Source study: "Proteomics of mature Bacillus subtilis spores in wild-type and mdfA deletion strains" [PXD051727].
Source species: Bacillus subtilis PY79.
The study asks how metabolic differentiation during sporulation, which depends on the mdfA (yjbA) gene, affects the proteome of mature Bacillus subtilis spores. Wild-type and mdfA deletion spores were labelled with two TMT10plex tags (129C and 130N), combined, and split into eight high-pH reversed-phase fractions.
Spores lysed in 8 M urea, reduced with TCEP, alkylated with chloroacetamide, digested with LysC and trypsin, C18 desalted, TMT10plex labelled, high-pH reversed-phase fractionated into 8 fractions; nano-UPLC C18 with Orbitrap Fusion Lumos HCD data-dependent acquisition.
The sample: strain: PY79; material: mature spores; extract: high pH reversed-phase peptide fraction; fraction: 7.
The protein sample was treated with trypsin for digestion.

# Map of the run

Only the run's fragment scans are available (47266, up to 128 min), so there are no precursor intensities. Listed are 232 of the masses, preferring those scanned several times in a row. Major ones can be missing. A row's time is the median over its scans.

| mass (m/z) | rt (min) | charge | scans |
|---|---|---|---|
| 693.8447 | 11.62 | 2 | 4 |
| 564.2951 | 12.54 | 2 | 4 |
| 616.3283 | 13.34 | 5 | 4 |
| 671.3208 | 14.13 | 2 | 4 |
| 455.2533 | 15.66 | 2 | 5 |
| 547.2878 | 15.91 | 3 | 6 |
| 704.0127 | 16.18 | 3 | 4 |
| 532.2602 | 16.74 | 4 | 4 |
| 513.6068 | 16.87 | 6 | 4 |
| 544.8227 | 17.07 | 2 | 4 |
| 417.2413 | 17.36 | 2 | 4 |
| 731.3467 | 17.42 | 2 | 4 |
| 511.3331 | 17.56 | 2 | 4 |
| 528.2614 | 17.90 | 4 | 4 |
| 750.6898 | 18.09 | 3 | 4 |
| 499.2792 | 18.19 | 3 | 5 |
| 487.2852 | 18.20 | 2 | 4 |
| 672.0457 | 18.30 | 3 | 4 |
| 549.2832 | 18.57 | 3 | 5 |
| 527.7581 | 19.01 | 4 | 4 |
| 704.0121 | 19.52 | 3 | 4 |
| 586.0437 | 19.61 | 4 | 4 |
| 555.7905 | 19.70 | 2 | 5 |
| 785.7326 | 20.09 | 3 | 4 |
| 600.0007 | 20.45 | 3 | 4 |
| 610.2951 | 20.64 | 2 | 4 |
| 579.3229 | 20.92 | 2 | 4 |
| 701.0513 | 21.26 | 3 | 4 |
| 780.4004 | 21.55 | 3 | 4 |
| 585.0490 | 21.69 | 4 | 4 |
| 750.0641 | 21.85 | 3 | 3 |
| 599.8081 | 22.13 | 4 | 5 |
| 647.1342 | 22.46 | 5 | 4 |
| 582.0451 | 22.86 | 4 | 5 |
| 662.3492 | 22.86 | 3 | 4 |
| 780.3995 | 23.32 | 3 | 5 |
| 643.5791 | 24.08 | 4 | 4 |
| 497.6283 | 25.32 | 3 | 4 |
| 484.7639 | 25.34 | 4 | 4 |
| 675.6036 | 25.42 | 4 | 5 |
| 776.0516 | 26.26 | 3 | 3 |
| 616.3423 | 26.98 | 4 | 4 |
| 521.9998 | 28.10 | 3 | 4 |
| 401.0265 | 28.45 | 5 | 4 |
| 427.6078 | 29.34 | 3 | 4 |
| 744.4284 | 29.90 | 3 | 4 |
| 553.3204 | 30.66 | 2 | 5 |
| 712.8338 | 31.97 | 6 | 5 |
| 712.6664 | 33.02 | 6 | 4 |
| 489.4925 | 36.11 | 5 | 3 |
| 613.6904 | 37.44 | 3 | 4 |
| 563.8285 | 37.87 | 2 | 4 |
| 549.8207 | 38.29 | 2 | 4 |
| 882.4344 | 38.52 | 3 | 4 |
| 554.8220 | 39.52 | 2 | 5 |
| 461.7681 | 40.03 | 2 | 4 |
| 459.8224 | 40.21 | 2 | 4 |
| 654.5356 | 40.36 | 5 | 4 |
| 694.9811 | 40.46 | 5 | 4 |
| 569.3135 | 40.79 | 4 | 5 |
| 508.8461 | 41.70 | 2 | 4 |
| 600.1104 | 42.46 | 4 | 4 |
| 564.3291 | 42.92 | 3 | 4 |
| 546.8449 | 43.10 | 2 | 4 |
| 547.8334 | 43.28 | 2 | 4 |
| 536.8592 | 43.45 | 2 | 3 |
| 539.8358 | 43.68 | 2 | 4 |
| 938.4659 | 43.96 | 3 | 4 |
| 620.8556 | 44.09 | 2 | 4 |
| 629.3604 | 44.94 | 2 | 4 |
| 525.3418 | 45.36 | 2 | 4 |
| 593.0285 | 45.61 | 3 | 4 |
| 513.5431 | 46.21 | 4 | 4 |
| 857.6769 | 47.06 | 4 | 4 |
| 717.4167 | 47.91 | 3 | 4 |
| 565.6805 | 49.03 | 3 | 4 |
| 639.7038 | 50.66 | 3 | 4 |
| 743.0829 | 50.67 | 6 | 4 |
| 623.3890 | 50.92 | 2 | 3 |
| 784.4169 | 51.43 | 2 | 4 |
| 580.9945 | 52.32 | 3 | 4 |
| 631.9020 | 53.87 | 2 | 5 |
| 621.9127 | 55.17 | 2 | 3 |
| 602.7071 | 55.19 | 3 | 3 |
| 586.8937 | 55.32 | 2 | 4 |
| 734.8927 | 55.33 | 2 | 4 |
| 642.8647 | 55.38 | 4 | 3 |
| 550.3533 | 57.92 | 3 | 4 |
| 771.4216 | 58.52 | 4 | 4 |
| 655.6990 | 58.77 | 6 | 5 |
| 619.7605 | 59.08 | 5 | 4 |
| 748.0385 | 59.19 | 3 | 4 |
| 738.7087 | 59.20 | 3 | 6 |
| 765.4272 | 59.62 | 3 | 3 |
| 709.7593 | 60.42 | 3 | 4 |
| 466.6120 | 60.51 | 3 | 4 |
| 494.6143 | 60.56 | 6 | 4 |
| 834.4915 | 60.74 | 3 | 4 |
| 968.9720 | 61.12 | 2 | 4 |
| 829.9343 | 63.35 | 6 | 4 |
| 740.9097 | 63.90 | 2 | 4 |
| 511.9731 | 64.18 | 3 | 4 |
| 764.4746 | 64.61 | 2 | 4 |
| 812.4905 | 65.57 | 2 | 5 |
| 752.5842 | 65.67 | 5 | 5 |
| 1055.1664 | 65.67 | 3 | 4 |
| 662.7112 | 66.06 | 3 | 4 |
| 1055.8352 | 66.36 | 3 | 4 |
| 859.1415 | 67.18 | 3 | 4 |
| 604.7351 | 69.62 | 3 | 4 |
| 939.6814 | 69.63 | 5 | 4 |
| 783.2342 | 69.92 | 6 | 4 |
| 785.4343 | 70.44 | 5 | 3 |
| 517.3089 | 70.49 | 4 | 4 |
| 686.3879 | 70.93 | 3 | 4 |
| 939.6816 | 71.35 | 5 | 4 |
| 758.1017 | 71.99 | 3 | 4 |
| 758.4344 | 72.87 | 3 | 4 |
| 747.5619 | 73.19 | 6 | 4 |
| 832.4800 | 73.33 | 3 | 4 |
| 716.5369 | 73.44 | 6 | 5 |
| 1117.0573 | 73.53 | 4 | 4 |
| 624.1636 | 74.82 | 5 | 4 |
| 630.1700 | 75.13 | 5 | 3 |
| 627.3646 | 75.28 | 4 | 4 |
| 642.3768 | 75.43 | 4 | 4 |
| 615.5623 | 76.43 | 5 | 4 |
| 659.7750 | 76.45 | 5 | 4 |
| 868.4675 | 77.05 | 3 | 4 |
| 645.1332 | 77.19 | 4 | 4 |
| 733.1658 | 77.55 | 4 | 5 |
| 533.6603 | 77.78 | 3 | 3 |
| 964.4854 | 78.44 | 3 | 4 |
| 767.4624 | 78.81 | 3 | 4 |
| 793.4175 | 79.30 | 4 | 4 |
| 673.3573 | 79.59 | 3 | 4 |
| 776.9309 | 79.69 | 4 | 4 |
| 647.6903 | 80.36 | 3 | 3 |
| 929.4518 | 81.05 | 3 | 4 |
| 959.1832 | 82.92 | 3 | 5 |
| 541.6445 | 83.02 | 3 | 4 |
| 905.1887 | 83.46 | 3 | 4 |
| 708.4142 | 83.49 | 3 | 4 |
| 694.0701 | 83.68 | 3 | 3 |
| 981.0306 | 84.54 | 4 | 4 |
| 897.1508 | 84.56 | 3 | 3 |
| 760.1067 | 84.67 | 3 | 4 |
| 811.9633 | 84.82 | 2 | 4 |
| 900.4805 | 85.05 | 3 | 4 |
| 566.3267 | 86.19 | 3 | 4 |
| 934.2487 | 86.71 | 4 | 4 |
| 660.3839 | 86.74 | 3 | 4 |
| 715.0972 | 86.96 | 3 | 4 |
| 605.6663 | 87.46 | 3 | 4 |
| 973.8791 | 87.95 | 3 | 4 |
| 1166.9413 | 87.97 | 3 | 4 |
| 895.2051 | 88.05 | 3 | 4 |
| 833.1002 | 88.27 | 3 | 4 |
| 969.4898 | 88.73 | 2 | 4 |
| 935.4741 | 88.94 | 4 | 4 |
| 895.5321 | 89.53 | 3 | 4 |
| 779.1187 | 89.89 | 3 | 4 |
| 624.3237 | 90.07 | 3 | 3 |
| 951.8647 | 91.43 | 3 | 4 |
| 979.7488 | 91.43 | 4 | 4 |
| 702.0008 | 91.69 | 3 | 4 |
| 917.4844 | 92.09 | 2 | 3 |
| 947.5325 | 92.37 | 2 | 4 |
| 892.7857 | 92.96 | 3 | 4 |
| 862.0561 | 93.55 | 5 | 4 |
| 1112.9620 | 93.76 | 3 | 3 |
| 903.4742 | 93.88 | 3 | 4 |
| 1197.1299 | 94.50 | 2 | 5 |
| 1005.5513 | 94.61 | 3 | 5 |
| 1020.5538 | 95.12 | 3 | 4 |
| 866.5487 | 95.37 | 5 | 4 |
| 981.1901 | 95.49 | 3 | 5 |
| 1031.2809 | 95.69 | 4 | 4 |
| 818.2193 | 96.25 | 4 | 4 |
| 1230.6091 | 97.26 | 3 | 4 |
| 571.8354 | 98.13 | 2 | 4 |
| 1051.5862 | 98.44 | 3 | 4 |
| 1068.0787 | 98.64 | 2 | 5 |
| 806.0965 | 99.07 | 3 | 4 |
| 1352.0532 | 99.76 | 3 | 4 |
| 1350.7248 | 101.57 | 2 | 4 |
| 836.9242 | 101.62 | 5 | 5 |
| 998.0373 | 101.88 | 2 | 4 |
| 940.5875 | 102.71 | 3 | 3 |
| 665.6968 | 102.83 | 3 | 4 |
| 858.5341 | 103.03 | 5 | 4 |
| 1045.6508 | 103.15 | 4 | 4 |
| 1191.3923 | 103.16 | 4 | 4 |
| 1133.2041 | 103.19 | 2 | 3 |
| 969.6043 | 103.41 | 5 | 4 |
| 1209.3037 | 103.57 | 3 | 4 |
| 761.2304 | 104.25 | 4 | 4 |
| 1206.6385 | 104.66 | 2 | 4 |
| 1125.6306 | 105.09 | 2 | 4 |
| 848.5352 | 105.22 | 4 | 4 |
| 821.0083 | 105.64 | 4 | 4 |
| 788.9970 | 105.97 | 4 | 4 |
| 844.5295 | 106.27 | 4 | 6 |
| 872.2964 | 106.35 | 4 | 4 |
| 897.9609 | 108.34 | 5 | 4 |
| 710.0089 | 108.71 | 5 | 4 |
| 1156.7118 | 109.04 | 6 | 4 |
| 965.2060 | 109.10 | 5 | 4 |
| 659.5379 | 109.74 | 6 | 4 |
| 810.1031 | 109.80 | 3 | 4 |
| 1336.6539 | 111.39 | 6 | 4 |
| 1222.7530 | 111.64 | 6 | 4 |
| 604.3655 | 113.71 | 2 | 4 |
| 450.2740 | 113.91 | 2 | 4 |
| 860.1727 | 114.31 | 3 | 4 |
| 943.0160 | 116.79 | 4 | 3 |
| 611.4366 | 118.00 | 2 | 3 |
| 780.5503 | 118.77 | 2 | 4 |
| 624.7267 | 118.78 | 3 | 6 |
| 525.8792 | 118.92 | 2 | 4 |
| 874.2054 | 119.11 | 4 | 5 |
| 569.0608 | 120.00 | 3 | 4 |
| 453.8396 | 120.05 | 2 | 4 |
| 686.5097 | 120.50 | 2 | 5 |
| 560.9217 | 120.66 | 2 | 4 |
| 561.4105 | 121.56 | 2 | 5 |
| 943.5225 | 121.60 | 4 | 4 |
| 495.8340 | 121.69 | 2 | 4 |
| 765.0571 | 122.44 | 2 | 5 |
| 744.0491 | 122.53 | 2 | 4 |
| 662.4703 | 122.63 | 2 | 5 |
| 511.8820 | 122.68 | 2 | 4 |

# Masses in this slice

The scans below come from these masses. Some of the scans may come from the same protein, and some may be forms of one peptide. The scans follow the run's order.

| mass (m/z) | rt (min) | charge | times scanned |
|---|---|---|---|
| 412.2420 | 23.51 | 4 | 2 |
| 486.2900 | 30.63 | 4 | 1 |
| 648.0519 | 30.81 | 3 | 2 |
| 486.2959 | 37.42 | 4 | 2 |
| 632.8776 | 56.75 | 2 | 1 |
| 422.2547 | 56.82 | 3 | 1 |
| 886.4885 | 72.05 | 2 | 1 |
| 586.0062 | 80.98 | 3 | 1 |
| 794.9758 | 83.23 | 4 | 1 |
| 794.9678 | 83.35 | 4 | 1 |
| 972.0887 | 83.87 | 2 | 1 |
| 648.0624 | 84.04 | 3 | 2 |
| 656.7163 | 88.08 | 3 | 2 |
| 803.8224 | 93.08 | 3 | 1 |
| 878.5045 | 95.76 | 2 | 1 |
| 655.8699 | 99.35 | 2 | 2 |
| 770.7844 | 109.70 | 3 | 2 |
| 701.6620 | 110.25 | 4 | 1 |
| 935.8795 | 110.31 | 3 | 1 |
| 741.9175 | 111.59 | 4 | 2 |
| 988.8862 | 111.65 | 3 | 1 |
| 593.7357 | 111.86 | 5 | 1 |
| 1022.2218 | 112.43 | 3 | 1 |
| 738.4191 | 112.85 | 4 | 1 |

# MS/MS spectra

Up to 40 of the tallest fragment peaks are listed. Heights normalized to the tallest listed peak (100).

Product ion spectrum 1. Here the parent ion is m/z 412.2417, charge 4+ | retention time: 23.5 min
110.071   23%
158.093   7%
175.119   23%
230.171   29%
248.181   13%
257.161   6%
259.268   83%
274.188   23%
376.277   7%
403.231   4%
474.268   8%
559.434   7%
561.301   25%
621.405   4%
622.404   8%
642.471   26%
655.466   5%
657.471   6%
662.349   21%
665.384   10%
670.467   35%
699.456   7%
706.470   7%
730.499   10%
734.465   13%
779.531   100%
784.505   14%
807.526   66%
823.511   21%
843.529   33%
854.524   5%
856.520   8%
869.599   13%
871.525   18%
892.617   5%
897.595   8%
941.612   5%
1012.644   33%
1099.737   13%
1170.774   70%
Best match: (tmt)-M(ox)K(tmt)HLTSAEVR
Conf.: very high, 99%
Protein: Alanine--tRNA ligase (alaS, O34526)
Assignments:
- y1, 175.119
- y2, 274.188
- y3, 403.231
- y4, 474.268
- y5, 561.301
- y6, 662.349
- b2, 734.465
- b3, 871.525
- y1-NH3, 158.093
- y2-NH3, 257.161
- b2-CH4SO, 670.467
- b3-CH4SO, 807.526
- a2, 706.470
- a3, 843.529
- H immonium, 110.071
- whole tag, 230.171

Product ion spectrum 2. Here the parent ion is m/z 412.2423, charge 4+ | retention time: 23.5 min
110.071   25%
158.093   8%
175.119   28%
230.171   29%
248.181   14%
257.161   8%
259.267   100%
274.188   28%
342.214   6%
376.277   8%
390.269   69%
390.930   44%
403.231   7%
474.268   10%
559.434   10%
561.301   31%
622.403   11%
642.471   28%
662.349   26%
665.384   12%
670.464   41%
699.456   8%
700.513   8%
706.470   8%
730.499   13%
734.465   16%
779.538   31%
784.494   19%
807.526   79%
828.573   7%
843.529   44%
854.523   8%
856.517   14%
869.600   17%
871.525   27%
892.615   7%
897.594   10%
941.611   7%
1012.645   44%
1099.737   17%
The same precursor as scan 1 and at about the same time. Recurring here: scan 1's b2, b3, y1, y2, y3, y4, y5 and y6.
Best match: (tmt)-M(ox)K(tmt)HLTSAEVR
Conf.: very high, 99%
Protein: Alanine--tRNA ligase (alaS, O34526)
Assignments:
- y1, 175.119
- y2, 274.188
- y3, 403.231
- y4, 474.268
- y5, 561.301
- y6, 662.349
- b2, 734.465
- b3, 871.525
- y1-NH3, 158.093
- y2-NH3, 257.161
- b2-CH4SO, 670.464
- b3-CH4SO, 807.526
- a2, 706.470
- a3, 843.529
- H immonium, 110.071
- whole tag, 230.171

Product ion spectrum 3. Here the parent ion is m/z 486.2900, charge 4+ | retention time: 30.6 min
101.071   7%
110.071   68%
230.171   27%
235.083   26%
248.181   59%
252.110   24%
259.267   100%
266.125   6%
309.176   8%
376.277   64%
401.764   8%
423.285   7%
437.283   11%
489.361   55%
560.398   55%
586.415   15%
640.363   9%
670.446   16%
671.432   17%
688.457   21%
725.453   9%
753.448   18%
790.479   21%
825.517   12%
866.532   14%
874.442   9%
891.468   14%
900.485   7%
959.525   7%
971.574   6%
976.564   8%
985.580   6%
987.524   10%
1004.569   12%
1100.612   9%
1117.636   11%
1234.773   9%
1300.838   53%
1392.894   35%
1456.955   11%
Best match: (tmt)-NHTATHLLHQALK(tmt)
Conf.: very high, 99%
Protein: Alanine--tRNA ligase (alaS, O34526)
Assignments:
- y1, 376.277
- y2, 489.361
- y3, 560.398
- y4, 688.457
- y5, 825.517
- b6, 891.468
- b8, 1117.636
- y4-H2O, 670.446
- y4-NH3, 671.432
- b6-NH3, 874.442
- b7-NH3, 987.524
- b8-NH3, 1100.612
- parent^2+, 971.574
- Q immonium, 101.071
- H immonium, 110.071
- whole tag, 230.171

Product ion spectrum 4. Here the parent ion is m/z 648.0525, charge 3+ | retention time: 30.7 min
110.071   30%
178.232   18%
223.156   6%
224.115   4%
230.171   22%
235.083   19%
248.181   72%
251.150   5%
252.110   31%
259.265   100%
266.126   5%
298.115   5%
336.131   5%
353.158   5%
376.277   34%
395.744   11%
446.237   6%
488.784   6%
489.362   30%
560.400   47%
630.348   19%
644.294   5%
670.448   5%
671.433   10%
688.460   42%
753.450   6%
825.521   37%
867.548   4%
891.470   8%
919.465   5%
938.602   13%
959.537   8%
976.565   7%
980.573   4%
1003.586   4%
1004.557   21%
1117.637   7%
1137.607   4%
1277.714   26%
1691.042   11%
The same neutral mass as scan 3, at another charge and at about the same time. The peaks in common include scan 3's b6, b8, y1, y2, y3, y4 and y5.
Best match: (tmt)-NHTATHLLHQALK(tmt)
Conf.: very high, 99%
Protein: Alanine--tRNA ligase (alaS, O34526)
Assignments:
- y1, 376.277
- y2, 489.362
- y3, 560.400
- y4, 688.460
- y5, 825.521
- y6, 938.602
- b6, 891.470
- b6^2+, 446.237
- b7, 1004.557
- b8, 1117.637
- y4-H2O, 670.448
- y4-NH3, 671.433
- int. HL-CO, 223.156
- int. HL, 251.150
- int. HQ, 266.126
- H immonium, 110.071
- whole tag, 230.171

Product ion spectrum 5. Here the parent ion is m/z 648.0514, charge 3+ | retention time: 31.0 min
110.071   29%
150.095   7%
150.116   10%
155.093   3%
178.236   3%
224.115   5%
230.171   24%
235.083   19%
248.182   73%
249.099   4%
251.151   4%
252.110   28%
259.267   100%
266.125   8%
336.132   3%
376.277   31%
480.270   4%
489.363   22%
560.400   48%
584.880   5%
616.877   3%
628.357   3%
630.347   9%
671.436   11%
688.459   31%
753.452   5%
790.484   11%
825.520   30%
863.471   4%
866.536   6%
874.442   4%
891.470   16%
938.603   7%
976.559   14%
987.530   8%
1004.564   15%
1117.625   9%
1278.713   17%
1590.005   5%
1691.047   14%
Same neutral mass as scan 3, in a different charge state and at about the same time. Shared peaks include scan 3's b6, y1, y2, y3, y4 and y5.
Best match: (tmt)-NHTATHLLHQALK(tmt)
Conf.: very high, 99%
Protein: Alanine--tRNA ligase (alaS, O34526)
Assignments:
- y1, 376.277
- y2, 489.363
- y3, 560.400
- y4, 688.459
- y5, 825.520
- y6, 938.603
- b6, 891.470
- y4-NH3, 671.436
- b6-NH3, 874.442
- b7-NH3, 987.530
- a6, 863.471
- int. HL, 251.151
- int. HQ, 266.125
- H immonium, 110.071
- whole tag, 230.171

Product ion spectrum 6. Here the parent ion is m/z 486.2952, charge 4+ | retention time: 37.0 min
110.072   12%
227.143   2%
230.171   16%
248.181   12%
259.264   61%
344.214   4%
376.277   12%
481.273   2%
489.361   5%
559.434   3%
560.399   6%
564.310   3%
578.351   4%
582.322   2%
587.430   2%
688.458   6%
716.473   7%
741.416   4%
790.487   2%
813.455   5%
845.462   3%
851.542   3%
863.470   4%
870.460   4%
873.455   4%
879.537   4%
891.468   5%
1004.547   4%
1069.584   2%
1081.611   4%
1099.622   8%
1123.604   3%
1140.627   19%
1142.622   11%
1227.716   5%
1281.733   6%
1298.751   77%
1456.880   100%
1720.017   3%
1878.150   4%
Same neutral mass as scan 4, at another charge, but 6 min later. Shared peaks include that scan's b6, b7, y1, y2, y3 and y4.
Best match: (tmt)-NHTATHLLHQALK(tmt)
Conf.: high, 90%
Protein: Alanine--tRNA ligase (alaS, O34526)
Assignments:
- y1, 376.277
- y2, 489.361
- y3, 560.399
- y4, 688.458
- b1, 344.214
- b2, 481.273
- b3, 582.322
- b6, 891.468
- b7, 1004.547
- b3-H2O, 564.310
- b6-H2O, 873.455
- b8-H2O, 1099.622
- a6, 863.470
- H immonium, 110.072
- whole tag, 230.171

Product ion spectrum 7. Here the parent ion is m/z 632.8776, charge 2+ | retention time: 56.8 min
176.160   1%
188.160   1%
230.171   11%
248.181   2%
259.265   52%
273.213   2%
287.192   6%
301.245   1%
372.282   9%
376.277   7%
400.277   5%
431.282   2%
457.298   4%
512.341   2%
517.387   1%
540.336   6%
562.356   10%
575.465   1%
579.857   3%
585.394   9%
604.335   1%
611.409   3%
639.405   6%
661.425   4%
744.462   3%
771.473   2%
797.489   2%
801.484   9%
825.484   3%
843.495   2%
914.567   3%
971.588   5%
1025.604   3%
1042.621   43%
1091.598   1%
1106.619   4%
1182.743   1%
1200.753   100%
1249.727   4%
Best match: (tmt)-GIGM(ox)VWK(tmt)
Conf.: high, 90%
Protein: Putative NAD(P)H nitroreductase YfhC (yfhC, O31571)
Assignments:
- y1, 376.277
- y2, 562.356
- y3, 661.425
- b1, 287.192
- b2, 400.277
- b3, 457.298
- b4, 604.335
- y4-CH4SO, 744.462
- y5-CH4SO, 801.484
- y6-CH4SO, 914.567
- b4-CH4SO, 540.336
- b5-CH4SO, 639.405
- b6-CH4SO, 825.484
- a2, 372.282
- whole tag, 230.171

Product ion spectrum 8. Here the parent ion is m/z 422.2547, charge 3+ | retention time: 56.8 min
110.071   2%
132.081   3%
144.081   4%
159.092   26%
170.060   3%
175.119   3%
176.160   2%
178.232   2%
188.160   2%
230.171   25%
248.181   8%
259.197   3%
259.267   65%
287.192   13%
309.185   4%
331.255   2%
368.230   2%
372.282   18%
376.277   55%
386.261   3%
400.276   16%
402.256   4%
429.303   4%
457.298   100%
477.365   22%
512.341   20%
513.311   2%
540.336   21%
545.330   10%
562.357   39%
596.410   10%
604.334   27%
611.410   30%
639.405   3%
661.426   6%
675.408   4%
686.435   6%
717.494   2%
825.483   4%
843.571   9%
The same neutral mass as scan 7, in a different charge state and at about the same time. The peaks in common include scan 7's b1, b2, b3, b4, y1, y2 and y3.
Best match: (tmt)-GIGM(ox)VWK(tmt)
Conf.: very high, 99%
Protein: Putative NAD(P)H nitroreductase YfhC (yfhC, O31571)
Assignments:
- y1, 376.277
- y2, 562.357
- y3, 661.426
- b1, 287.192
- b2, 400.276
- b3, 457.298
- b4, 604.334
- y2-NH3, 545.330
- b4-CH4SO, 540.336
- b5-CH4SO, 639.405
- b6-CH4SO, 825.483
- a1, 259.197
- a2, 372.282
- a3, 429.303
- W immonium, 159.092
- whole tag, 230.171

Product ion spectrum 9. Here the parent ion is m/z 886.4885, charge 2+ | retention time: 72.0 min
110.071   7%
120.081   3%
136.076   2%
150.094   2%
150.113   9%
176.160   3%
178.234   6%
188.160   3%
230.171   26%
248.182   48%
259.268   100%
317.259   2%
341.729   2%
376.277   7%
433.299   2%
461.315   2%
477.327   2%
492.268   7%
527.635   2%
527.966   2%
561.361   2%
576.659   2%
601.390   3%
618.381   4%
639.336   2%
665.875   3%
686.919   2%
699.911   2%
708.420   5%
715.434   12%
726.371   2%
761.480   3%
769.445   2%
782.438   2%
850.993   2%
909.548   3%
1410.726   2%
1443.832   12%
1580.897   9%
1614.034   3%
Best match: (tmt)-FDFSHFGQVTK(tmt) picked at isotope +1
Conf.: moderate, 80%
Close rivals: something else [very low, 20%]
Protein: Alanine--tRNA ligase (alaS, O34526), if the peptide is right
Assignments:
- y1, 376.277
- y2, 477.327
- y5, 761.480
- b2, 492.268
- b3, 639.336
- b4, 726.371
- H immonium, 110.071
- F immonium, 120.081
- whole tag, 230.171

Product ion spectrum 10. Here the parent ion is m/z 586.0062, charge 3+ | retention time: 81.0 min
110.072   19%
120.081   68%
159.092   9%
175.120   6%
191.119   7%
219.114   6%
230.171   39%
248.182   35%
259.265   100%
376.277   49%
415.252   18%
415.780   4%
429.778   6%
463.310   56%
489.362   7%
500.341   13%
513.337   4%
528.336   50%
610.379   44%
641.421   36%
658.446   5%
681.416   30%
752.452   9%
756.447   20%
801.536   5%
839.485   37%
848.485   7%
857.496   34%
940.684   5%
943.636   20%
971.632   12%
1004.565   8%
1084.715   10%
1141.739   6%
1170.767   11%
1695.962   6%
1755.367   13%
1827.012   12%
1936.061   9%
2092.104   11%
Best match: (tmt)-ANLIN(deam)TFAAFSK(tmt)
Conf.: very high, 99%
Protein: Putative NAD(P)H nitroreductase YfhC (yfhC, O31571)
Assignments:
- y1, 376.277
- y2, 463.310
- y3, 610.379
- y4, 681.416
- y5, 752.452
- b2, 415.252
- b3, 528.336
- b4, 641.421
- b5, 756.447
- b6, 857.496
- b7, 1004.565
- b6-H2O, 839.485
- a3, 500.341
- int. FA-CO, 191.119
- int. FA, 219.114
- F immonium, 120.081
- whole tag, 230.171

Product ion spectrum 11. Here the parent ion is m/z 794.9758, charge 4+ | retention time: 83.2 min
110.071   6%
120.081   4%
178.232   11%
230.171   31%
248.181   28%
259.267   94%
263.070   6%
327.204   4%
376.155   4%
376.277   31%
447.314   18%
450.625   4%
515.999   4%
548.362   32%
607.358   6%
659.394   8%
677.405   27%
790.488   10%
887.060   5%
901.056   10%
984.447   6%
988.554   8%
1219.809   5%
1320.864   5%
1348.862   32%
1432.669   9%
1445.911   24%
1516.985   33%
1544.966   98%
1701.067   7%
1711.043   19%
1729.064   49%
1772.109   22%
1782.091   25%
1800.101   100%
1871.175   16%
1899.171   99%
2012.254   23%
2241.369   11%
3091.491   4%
Best match: (tmt)-K(tmt)FK(tmt)QEPVPSAVILDM(ox)LETAK(tmt)
Conf.: very high, 99%
Protein: Putative NAD(P)H nitroreductase YfhC (yfhC, O31571)
Assignments:
- y1, 376.277
- y2, 447.314
- y3, 548.362
- y4, 677.405
- y5, 790.488
- b4, 1219.809
- b5, 1348.862
- b6, 1445.911
- b7, 1544.966
- b9, 1729.064
- b10, 1800.101
- b11, 1899.171
- b12, 2012.254
- y4-H2O, 659.394
- y7-CH4SO, 988.554
- b9-H2O, 1711.043
- b10-H2O, 1782.091
- a5, 1320.864
- a7, 1516.985
- a9, 1701.067
- a10, 1772.109
- a11, 1871.175
- int. DM(ox), 263.070
- int. LDM(ox), 376.155
- F immonium, 120.081
- whole tag, 230.171

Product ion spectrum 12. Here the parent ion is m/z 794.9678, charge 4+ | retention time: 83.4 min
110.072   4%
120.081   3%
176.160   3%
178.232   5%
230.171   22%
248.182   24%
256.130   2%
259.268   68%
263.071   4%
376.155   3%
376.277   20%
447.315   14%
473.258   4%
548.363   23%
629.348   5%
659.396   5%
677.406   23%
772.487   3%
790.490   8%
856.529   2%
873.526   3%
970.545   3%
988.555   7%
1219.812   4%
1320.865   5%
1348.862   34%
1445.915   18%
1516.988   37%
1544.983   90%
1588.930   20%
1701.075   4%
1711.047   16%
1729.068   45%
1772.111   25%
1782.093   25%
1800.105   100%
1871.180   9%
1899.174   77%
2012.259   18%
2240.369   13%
The same precursor as scan 11 and at about the same time. Recurring here: that scan's b10, b11, b12, y1, y2, y3, y4 and y5.
Best match: (tmt)-K(tmt)FK(tmt)QEPVPSAVILDM(ox)LETAK(tmt)
Conf.: high, 90%
Protein: Putative NAD(P)H nitroreductase YfhC (yfhC, O31571)
Assignments:
- y1, 376.277
- y2, 447.315
- y3, 548.363
- y4, 677.406
- y5, 790.490
- b4, 1219.812
- b5, 1348.862
- b6, 1445.915
- b7, 1544.983
- b9, 1729.068
- b10, 1800.105
- b11, 1899.174
- b12, 2012.259
- b14, 2240.369
- y4-H2O, 659.396
- y5-H2O, 772.487
- y6-CH4SO, 873.526
- y7-CH4SO, 988.555
- y16-H2O^2+, 970.545
- b9-H2O, 1711.047
- b9-NH3^2+, 856.529
- b10-H2O, 1782.093
- a5, 1320.865
- a7, 1516.988
- a9, 1701.075
- a10, 1772.111
- a11, 1871.180
- int. PSA, 256.130
- int. DM(ox), 263.071
- int. LDM(ox), 376.155
- F immonium, 120.081
- whole tag, 230.171

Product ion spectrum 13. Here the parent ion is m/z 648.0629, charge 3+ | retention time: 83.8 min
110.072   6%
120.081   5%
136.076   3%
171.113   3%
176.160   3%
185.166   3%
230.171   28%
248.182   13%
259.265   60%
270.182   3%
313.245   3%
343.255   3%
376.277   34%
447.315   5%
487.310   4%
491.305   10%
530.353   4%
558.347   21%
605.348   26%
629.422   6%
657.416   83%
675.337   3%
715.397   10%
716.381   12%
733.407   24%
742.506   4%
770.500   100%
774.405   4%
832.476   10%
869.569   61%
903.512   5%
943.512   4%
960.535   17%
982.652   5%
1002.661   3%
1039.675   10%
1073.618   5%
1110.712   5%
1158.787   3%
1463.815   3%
Best match: (tmt)-LGSAVIVLGAVQNDK(tmt)
Conf.: very high, 99%
Protein: Alanine--tRNA ligase (alaS, O34526)
Assignments:
- y1, 376.277
- y2, 491.305
- y3, 605.348
- y4, 733.407
- y5, 832.476
- y6, 903.512
- y7, 960.535
- y8, 1073.618
- b1, 343.255
- b3, 487.310
- b4, 558.347
- b5, 657.416
- b6, 770.500
- b7, 869.569
- b8, 982.652
- b9, 1039.675
- b10, 1110.712
- y4-H2O, 715.397
- y4-NH3, 716.381
- y7-NH3, 943.512
- a4, 530.353
- a5, 629.422
- a6, 742.506
- int. AV, 171.113
- int. VLG, 270.182
- whole tag, 230.171

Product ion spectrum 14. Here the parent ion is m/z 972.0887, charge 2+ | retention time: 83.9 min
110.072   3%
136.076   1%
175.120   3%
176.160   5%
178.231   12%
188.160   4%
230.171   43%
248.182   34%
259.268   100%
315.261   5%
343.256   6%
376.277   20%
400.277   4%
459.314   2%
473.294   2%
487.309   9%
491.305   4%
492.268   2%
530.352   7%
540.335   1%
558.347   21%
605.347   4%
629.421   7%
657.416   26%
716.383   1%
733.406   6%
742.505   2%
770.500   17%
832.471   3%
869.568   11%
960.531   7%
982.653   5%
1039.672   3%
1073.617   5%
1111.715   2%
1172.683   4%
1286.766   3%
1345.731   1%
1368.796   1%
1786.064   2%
Best match: (tmt)-LGSAVIVLGAVQNDK(tmt) picked at isotope +1
Conf.: very high, 99%
Protein: Alanine--tRNA ligase (alaS, O34526)
Assignments:
- y1, 376.277
- y2, 491.305
- y3, 605.347
- y4, 733.406
- y5, 832.471
- y7, 960.531
- y8, 1073.617
- y9, 1172.683
- b1, 343.256
- b2, 400.277
- b3, 487.309
- b4, 558.347
- b5, 657.416
- b6, 770.500
- b7, 869.568
- b8, 982.653
- b9, 1039.672
- y2-H2O, 473.294
- y4-NH3, 716.383
- b4-H2O, 540.335
- a1, 315.261
- a3, 459.314
- a4, 530.352
- a5, 629.421
- a6, 742.505
- whole tag, 230.171

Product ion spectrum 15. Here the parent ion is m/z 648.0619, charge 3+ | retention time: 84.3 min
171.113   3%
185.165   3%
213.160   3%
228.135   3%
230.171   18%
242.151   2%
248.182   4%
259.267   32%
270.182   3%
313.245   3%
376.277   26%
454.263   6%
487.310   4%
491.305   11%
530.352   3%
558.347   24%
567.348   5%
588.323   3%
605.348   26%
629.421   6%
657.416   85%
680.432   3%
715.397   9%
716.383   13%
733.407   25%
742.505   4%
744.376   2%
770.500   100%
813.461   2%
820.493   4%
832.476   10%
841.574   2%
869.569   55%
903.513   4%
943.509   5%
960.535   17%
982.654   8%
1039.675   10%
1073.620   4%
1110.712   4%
The same precursor as scan 13 and at about the same time. Shared peaks include that scan's y1, y2, y3, y4, y5, y6, y7 and y8.
Best match: (tmt)-LGSAVIVLGAVQNDK(tmt)
Conf.: very high, 99%
Protein: Alanine--tRNA ligase (alaS, O34526)
Assignments:
- y1, 376.277
- y2, 491.305
- y3, 605.348
- y4, 733.407
- y5, 832.476
- y6, 903.513
- y7, 960.535
- y8, 1073.620
- b3, 487.310
- b4, 558.347
- b5, 657.416
- b6, 770.500
- b7, 869.569
- b8, 982.654
- b9, 1039.675
- b10, 1110.712
- y3-NH3, 588.323
- y4-H2O, 715.397
- y4-NH3, 716.383
- y7-NH3, 943.509
- a4, 530.352
- a5, 629.421
- a6, 742.505
- a7, 841.574
- int. AV, 171.113
- int. VI-CO, 185.165
- int. VI, 213.160
- int. VQ, 228.135
- int. LGA, 242.151
- int. VLG, 270.182
- whole tag, 230.171

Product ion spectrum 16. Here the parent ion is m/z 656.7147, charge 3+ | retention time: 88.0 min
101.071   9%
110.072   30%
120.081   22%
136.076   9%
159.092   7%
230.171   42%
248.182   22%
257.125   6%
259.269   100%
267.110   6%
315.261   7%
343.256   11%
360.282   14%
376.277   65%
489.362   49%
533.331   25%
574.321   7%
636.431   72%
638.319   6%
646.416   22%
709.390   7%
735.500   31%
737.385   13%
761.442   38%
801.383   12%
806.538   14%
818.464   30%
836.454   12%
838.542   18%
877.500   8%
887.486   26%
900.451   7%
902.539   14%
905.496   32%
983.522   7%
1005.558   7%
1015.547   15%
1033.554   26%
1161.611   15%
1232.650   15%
Best match: unassigned

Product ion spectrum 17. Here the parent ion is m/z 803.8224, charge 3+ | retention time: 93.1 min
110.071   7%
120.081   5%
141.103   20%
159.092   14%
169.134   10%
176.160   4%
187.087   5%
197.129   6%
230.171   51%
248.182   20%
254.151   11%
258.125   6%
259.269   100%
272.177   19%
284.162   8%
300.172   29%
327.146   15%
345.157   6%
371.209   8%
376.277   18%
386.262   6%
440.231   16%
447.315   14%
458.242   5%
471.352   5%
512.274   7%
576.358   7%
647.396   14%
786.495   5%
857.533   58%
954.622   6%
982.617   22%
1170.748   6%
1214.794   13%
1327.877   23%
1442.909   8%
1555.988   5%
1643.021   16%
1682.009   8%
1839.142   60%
Best match: IWASIPVSIDLK(tmt)PIAEAK(tmt)
Conf.: very high, 99%
Protein: Alanine--tRNA ligase (alaS, O34526)
Assignments:
- y1, 376.277
- y2, 447.315
- y3, 576.358
- y4, 647.396
- y6, 857.533
- y7, 1214.794
- y8, 1327.877
- y9, 1442.909
- y10, 1555.988
- y11, 1643.021
- y13, 1839.142
- b2, 300.172
- b3, 371.209
- b4, 458.242
- b4-H2O, 440.231
- a2, 272.177
- int. PV-CO, 169.134
- int. PV, 197.129
- int. WA, 258.125
- int. PVS, 284.162
- int. WAS-H2O, 327.146
- int. WAS, 345.157
- int. LK(tmt), 471.352
- int. PVSID, 512.274
- W immonium, 159.092
- whole tag, 230.171

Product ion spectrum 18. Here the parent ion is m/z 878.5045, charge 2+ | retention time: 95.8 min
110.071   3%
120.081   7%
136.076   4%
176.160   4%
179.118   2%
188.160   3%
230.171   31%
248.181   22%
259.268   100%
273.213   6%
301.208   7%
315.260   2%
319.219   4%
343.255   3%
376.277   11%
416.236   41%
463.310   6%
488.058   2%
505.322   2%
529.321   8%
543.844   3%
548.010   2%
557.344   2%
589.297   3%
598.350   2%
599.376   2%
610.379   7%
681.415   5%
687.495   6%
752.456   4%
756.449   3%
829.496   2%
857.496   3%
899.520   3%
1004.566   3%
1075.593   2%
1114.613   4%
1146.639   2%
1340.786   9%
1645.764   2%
The same neutral mass as scan 10, at another charge, but 15 min later. A modification may sit on another residue here, which would move the fragments between the two sites. Shared peaks include that scan's b5, b6, b7, y1, y2, y3, y4 and y5.
Best match: (tmt)-AN(deam)LINTFAAFSK(tmt)
Conf.: very high, 99%
Protein: Putative NAD(P)H nitroreductase YfhC (yfhC, O31571)
Assignments:
- y1, 376.277
- y2, 463.310
- y3, 610.379
- y4, 681.415
- y5, 752.456
- y6, 899.520
- y8, 1114.613
- y10, 1340.786
- b1, 301.208
- b2, 416.236
- b3, 529.321
- b5, 756.449
- b6, 857.496
- b7, 1004.566
- b8, 1075.593
- b9, 1146.639
- a1, 273.213
- a6, 829.496
- F immonium, 120.081
- whole tag, 230.171

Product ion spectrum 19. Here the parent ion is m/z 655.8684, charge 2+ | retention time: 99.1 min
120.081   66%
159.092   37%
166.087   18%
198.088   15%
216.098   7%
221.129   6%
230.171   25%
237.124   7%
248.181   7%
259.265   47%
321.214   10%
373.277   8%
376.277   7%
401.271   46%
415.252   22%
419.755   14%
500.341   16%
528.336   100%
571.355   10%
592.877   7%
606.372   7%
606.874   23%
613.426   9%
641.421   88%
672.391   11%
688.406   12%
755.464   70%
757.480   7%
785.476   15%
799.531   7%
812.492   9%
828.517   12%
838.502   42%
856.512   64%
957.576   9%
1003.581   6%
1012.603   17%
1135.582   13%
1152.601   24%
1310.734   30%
Relative to scan 10, the neutral mass is about 445.27 Da lighter. The peaks in common include scan 10's b2, b3 and b4.
Best match: (tmt)-ANLINTFAAF
Conf.: very high, 99%
Protein: Putative NAD(P)H nitroreductase YfhC (yfhC, O31571)
Assignments:
- y1, 166.087
- y2, 237.124
- b2, 415.252
- b3, 528.336
- b4, 641.421
- b5, 755.464
- b6, 856.512
- b7, 1003.581
- b6-H2O, 838.502
- a3, 500.341
- a4, 613.426
- a6, 828.517
- parent, 1310.734
- int. NT-H2O, 198.088
- int. NT, 216.098
- F immonium, 120.081
- whole tag, 230.171

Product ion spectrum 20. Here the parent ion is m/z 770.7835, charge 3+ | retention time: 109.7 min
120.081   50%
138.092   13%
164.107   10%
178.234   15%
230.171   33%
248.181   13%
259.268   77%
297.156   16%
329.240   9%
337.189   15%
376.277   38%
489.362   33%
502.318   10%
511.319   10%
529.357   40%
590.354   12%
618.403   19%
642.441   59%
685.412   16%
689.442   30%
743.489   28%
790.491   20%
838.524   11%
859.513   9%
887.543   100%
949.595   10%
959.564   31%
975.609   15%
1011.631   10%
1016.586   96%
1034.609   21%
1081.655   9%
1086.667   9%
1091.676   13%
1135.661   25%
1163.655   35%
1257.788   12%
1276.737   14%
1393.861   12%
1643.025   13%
Best match: (tmt)-VSLITTDGFLFPTAELK(tmt)
Conf.: very high, 99%
Protein: Pantothenate kinase (coaA, P54556)
Assignments:
- y1, 376.277
- y2, 489.362
- y3, 618.403
- y4, 689.442
- y5, 790.491
- y6, 887.543
- y7, 1034.609
- b1, 329.240
- b3, 529.357
- b4, 642.441
- b5, 743.489
- b7, 959.564
- b8, 1016.586
- b9, 1163.655
- b10, 1276.737
- a9, 1135.661
- F immonium, 120.081
- whole tag, 230.171

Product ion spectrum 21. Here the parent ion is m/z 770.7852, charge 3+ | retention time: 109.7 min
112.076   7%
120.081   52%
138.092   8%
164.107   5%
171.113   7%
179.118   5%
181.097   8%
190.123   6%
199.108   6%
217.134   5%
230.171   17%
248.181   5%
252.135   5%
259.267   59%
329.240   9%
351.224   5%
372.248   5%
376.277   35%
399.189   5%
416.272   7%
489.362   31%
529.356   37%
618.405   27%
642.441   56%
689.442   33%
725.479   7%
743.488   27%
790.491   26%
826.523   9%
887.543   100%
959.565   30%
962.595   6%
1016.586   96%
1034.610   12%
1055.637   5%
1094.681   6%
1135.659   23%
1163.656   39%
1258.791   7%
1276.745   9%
The same precursor as scan 20 and at about the same time. Recurring here: that scan's b10, y1, y2, y3, y4, y5, y6 and y7.
Best match: (tmt)-VSLITTDGFLFPTAELK(tmt)
Conf.: very high, 99%
Protein: Pantothenate kinase (coaA, P54556)
Assignments:
- y1, 376.277
- y2, 489.362
- y3, 618.405
- y4, 689.442
- y5, 790.491
- y6, 887.543
- y7, 1034.610
- b1, 329.240
- b2, 416.272
- b3, 529.356
- b4, 642.441
- b5, 743.488
- b7, 959.565
- b8, 1016.586
- b9, 1163.656
- b10, 1276.745
- b5-H2O, 725.479
- b6-H2O, 826.523
- a9, 1135.659
- int. PT-CO, 171.113
- int. PT-H2O, 181.097
- int. PT, 199.108
- int. PTAE, 399.189
- F immonium, 120.081
- whole tag, 230.171

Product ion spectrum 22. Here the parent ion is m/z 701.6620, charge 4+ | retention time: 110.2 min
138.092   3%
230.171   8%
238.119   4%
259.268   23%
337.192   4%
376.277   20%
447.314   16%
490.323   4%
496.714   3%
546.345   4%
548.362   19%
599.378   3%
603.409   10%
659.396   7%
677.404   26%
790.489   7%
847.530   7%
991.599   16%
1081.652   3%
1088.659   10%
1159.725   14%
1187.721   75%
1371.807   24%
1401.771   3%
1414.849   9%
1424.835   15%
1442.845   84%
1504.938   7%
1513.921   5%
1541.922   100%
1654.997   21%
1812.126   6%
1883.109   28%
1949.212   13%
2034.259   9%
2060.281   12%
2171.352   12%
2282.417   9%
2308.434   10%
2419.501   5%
Relative to scan 12, the neutral mass is about 373.22 Da lighter. Recurring here: scan 12's y1, y2, y3, y4 and y5.
Best match: (tmt)-FK(tmt)QEPVPSAVILDMLETAK(tmt)
Conf.: very high, 99%
Protein: Putative NAD(P)H nitroreductase YfhC (yfhC, O31571)
Assignments:
- y1, 376.277
- y2, 447.314
- y3, 548.362
- y4, 677.404
- y5, 790.489
- b4, 991.599
- b5, 1088.659
- b6, 1187.721
- b8, 1371.807
- b9, 1442.845
- b10, 1541.922
- b11, 1654.997
- b13, 1883.109
- y4-H2O, 659.396
- b9-H2O, 1424.835
- a6, 1159.725
- a9, 1414.849
- a10, 1513.921
- whole tag, 230.171

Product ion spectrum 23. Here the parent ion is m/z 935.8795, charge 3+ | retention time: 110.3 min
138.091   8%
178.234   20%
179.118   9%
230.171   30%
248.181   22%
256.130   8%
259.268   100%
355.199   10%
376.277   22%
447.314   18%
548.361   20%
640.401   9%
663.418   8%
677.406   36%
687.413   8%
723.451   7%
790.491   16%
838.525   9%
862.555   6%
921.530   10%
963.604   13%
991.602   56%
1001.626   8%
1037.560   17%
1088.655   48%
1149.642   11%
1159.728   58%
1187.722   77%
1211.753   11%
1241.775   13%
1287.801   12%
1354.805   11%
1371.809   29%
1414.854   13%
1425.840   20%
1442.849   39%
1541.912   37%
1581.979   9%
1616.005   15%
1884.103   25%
Best match: (tmt)-FK(tmt)QEPVPSAVILDMLETAK(tmt) picked at isotope +2
Conf.: very high, 99%
Protein: Putative NAD(P)H nitroreductase YfhC (yfhC, O31571)
Assignments:
- y1, 376.277
- y2, 447.314
- y3, 548.361
- y4, 677.406
- y5, 790.491
- y6, 921.530
- y8, 1149.642
- b3, 862.555
- b4, 991.602
- b5, 1088.655
- b6, 1187.722
- b8, 1371.809
- b9, 1442.849
- b10, 1541.912
- a4, 963.604
- a6, 1159.728
- a9, 1414.854
- int. PSA, 256.130
- int. VPSA, 355.199
- whole tag, 230.171

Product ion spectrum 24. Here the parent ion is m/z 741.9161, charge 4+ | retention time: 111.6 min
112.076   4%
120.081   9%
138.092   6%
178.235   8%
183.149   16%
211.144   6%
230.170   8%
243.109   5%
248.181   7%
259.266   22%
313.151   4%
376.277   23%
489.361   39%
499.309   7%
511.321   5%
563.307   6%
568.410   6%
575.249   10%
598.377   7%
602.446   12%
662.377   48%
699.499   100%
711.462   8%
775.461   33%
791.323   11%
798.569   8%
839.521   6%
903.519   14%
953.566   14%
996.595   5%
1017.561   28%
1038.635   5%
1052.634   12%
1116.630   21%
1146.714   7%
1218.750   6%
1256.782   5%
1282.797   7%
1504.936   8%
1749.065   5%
Best match: (tmt)-M(ox)VSVIQNVPTNFDTDLFVPIIK(tmt)
Conf.: very high, 99%
Protein: Alanine--tRNA ligase (alaS, O34526)
Assignments:
- y1, 376.277
- y2, 489.361
- y3, 602.446
- y4, 699.499
- y5, 798.569
- b3, 563.307
- b4, 662.377
- b5, 775.461
- b6, 903.519
- b7, 1017.561
- b8, 1116.630
- y9-H2O, 1256.782
- b3-CH4SO, 499.309
- b4-CH4SO, 598.377
- b5-CH4SO, 711.462
- b6-CH4SO, 839.521
- b7-CH4SO, 953.566
- b8-CH4SO, 1052.634
- int. PI-CO, 183.149
- int. PI, 211.144
- int. QN, 243.109
- int. PTN, 313.151
- int. PTNFD, 575.249
- F immonium, 120.081
- whole tag, 230.170

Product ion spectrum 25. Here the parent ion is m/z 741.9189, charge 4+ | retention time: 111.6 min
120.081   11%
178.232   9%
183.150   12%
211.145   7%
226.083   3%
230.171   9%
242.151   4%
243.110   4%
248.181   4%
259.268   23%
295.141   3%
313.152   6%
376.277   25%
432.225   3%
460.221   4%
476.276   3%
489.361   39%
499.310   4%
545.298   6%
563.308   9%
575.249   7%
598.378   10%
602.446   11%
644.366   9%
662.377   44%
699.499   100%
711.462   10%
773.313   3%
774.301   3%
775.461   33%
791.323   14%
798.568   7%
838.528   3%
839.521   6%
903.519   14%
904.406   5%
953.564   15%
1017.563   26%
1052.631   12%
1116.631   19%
The same precursor as scan 24 and at about the same time. Recurring here: that scan's b6, b7, b8, y1, y2, y3, y4 and y5.
Best match: (tmt)-M(ox)VSVIQNVPTNFDTDLFVPIIK(tmt)
Conf.: very high, 99%
Protein: Alanine--tRNA ligase (alaS, O34526)
Assignments:
- y1, 376.277
- y2, 489.361
- y3, 602.446
- y4, 699.499
- y5, 798.568
- b2, 476.276
- b3, 563.308
- b4, 662.377
- b5, 775.461
- b6, 903.519
- b7, 1017.563
- b8, 1116.631
- b3-CH4SO, 499.310
- b3-H2O, 545.298
- b4-CH4SO, 598.378
- b4-H2O, 644.366
- b5-CH4SO, 711.462
- b6-CH4SO, 839.521
- b7-CH4SO, 953.564
- b8-CH4SO, 1052.631
- int. PI-CO, 183.150
- int. PI, 211.145
- int. IQ, 242.151
- int. QN, 243.110
- int. PTN-H2O, 295.141
- int. PTN, 313.152
- int. PTNF, 460.221
- int. PTNFD, 575.249
- F immonium, 120.081
- whole tag, 230.171

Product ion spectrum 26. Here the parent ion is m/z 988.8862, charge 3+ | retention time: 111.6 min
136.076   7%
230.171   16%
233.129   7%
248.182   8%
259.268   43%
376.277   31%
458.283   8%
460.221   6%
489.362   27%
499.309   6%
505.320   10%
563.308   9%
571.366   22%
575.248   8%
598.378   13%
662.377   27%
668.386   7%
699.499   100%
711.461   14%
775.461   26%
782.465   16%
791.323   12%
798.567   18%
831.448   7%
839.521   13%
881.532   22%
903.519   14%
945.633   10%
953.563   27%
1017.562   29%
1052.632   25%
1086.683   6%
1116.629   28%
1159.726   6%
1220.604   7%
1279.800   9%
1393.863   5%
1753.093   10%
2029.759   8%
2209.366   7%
The same neutral mass as scan 24, in a different charge state and at about the same time. The peaks in common include scan 24's b5, b6, b7, b8, y1, y2, y4 and y5.
Best match: (tmt)-M(ox)VSVIQNVPTNFDTDLFVPIIK(tmt)
Conf.: very high, 99%
Protein: Alanine--tRNA ligase (alaS, O34526)
Assignments:
- y1, 376.277
- y2, 489.362
- y4, 699.499
- y5, 798.567
- y6, 945.633
- b3, 563.308
- b4, 662.377
- b5, 775.461
- b6, 903.519
- b7, 1017.562
- b8, 1116.629
- b3-CH4SO, 499.309
- b4-CH4SO, 598.378
- b5-CH4SO, 711.461
- b6-CH4SO, 839.521
- b7-CH4SO, 953.563
- b8-CH4SO, 1052.632
- int. PTNF, 460.221
- int. PTNFD, 575.248
- whole tag, 230.171

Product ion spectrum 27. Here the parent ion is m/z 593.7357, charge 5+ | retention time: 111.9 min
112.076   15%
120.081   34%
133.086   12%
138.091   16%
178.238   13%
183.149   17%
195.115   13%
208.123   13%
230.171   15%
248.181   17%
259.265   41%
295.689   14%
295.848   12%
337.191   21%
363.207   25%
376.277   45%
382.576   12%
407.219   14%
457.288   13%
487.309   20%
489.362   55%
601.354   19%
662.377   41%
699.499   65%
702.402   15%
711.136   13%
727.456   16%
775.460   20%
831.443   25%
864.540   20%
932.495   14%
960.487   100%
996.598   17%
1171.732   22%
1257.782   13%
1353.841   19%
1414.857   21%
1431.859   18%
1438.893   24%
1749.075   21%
The same neutral mass as scan 25, at another charge and at about the same time. The peaks in common include scan 25's b4, b5, y1, y2 and y4.
Best match: (tmt)-M(ox)VSVIQNVPTNFDTDLFVPIIK(tmt)
Conf.: low, 60%
Close rivals: something else [low, 40%]
Protein: Alanine--tRNA ligase (alaS, O34526), if the peptide is right
Assignments:
- y1, 376.277
- y2, 489.362
- y4, 699.499
- b4, 662.377
- b5, 775.460
- F immonium, 120.081
- whole tag, 230.171

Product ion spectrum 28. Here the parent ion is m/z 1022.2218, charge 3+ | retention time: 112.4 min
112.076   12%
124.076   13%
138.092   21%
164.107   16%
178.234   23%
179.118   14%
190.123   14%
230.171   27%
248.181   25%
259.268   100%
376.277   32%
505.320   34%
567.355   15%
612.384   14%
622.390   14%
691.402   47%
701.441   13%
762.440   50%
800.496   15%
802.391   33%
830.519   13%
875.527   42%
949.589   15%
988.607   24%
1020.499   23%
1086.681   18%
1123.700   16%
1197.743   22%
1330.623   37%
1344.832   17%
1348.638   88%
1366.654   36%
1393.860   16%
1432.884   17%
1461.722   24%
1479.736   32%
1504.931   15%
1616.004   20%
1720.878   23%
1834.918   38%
Best match: (tmt)-ARDDDFAATSSLIQNLQLLAWEK(tmt) picked at isotope +1
Conf.: high, 95%
Protein: Putative NAD(P)H nitroreductase YfhC (yfhC, O31571)
Assignments:
- y1, 376.277
- y2, 505.320
- y3, 691.402
- y4, 762.440
- y5, 875.527
- y6, 988.607
- b5, 802.391
- b7, 1020.499
- b11, 1366.654
- b12, 1479.736
- b14, 1720.878
- b15, 1834.918
- b11-H2O, 1348.638
- b12-H2O, 1461.722
- whole tag, 230.171

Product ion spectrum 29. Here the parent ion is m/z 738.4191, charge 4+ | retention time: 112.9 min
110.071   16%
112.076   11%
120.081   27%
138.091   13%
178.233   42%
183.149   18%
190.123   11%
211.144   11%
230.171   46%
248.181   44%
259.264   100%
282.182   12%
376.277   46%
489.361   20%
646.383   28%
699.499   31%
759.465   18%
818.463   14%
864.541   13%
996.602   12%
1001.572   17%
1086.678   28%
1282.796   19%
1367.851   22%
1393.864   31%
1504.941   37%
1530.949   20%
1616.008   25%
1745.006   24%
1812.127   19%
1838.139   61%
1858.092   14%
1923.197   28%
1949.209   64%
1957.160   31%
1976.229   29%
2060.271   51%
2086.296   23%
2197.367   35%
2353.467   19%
Best match: (tmt)-MVSVIQNVPTNFDTDLFVPIIK(tmt) picked at isotope +2
Conf.: moderate, 70%
Close rivals: (tmt)-MVSVIQNVPTN(deam)FDTDLFVPIIK(tmt) picked at isotope +1 [very low, 15%]
Protein: Alanine--tRNA ligase (alaS, O34526)
Assignments (best match):
- y1, 376.277
- y2, 489.361
- y4, 699.499
- b4, 646.383
- b5, 759.465
- b7, 1001.572
- F immonium, 120.081
- whole tag, 230.171

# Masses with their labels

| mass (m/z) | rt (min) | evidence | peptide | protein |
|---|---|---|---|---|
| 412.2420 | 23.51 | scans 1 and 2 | (tmt)-M(ox)K(tmt)HLTSAEVR | alaS |
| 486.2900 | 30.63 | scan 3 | (tmt)-NHTATHLLHQALK(tmt) | alaS |
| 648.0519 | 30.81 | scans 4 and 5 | (tmt)-NHTATHLLHQALK(tmt) | alaS |
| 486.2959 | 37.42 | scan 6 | (tmt)-NHTATHLLHQALK(tmt) | alaS |
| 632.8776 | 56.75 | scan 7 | (tmt)-GIGM(ox)VWK(tmt) | yfhC |
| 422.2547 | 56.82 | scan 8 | (tmt)-GIGM(ox)VWK(tmt) | yfhC |
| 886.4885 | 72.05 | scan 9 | (tmt)-FDFSHFGQVTK(tmt) picked at isotope +1 (uncertain) | alaS, if the peptide is right |
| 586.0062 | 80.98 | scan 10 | (tmt)-ANLIN(deam)TFAAFSK(tmt) | yfhC |
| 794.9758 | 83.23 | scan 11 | (tmt)-K(tmt)FK(tmt)QEPVPSAVILDM(ox)LETAK(tmt) | yfhC |
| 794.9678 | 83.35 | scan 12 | (tmt)-K(tmt)FK(tmt)QEPVPSAVILDM(ox)LETAK(tmt) | yfhC |
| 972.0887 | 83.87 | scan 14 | (tmt)-LGSAVIVLGAVQNDK(tmt) picked at isotope +1 | alaS |
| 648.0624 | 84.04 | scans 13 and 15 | (tmt)-LGSAVIVLGAVQNDK(tmt) | alaS |
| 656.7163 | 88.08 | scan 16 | no label | - |
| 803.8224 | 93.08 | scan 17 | IWASIPVSIDLK(tmt)PIAEAK(tmt) | alaS |
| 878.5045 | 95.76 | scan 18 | (tmt)-AN(deam)LINTFAAFSK(tmt) | yfhC |
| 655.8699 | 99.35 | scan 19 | (tmt)-ANLINTFAAF | yfhC |
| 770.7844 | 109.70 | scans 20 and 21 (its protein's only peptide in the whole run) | (tmt)-VSLITTDGFLFPTAELK(tmt) | coaA (rests on one peptide) |
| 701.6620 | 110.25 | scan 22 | (tmt)-FK(tmt)QEPVPSAVILDMLETAK(tmt) | yfhC |
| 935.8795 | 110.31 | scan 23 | (tmt)-FK(tmt)QEPVPSAVILDMLETAK(tmt) picked at isotope +2 | yfhC |
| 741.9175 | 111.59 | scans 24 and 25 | (tmt)-M(ox)VSVIQNVPTNFDTDLFVPIIK(tmt) | alaS |
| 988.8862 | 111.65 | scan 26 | (tmt)-M(ox)VSVIQNVPTNFDTDLFVPIIK(tmt) | alaS |
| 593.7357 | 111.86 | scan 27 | (tmt)-M(ox)VSVIQNVPTNFDTDLFVPIIK(tmt) (uncertain) | alaS, if the peptide is right |
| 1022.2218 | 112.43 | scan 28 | (tmt)-ARDDDFAATSSLIQNLQLLAWEK(tmt) picked at isotope +1 | yfhC |
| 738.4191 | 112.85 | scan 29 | (tmt)-MVSVIQNVPTNFDTDLFVPIIK(tmt) picked at isotope +2 (uncertain) | alaS |

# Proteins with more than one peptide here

- Scans 1, 2, 3, 4, 5, 6, 13, 14, 15, 17, 24, 25, 26 and 29: 5 peptides of Alanine--tRNA ligase (alaS, O34526). These scans cover residues 1-10, 234-255, 565-577, 622-639 and 799-813 of its 878 residues. Scans 9 and 27 may belong here too.
- Scans 7, 8, 10, 11, 12, 18, 19, 22, 23 and 28: 6 peptides of Putative NAD(P)H nitroreductase YfhC (yfhC, O31571). These scans cover residues 25-44, 67-78 and 115-144 of its 194 residues.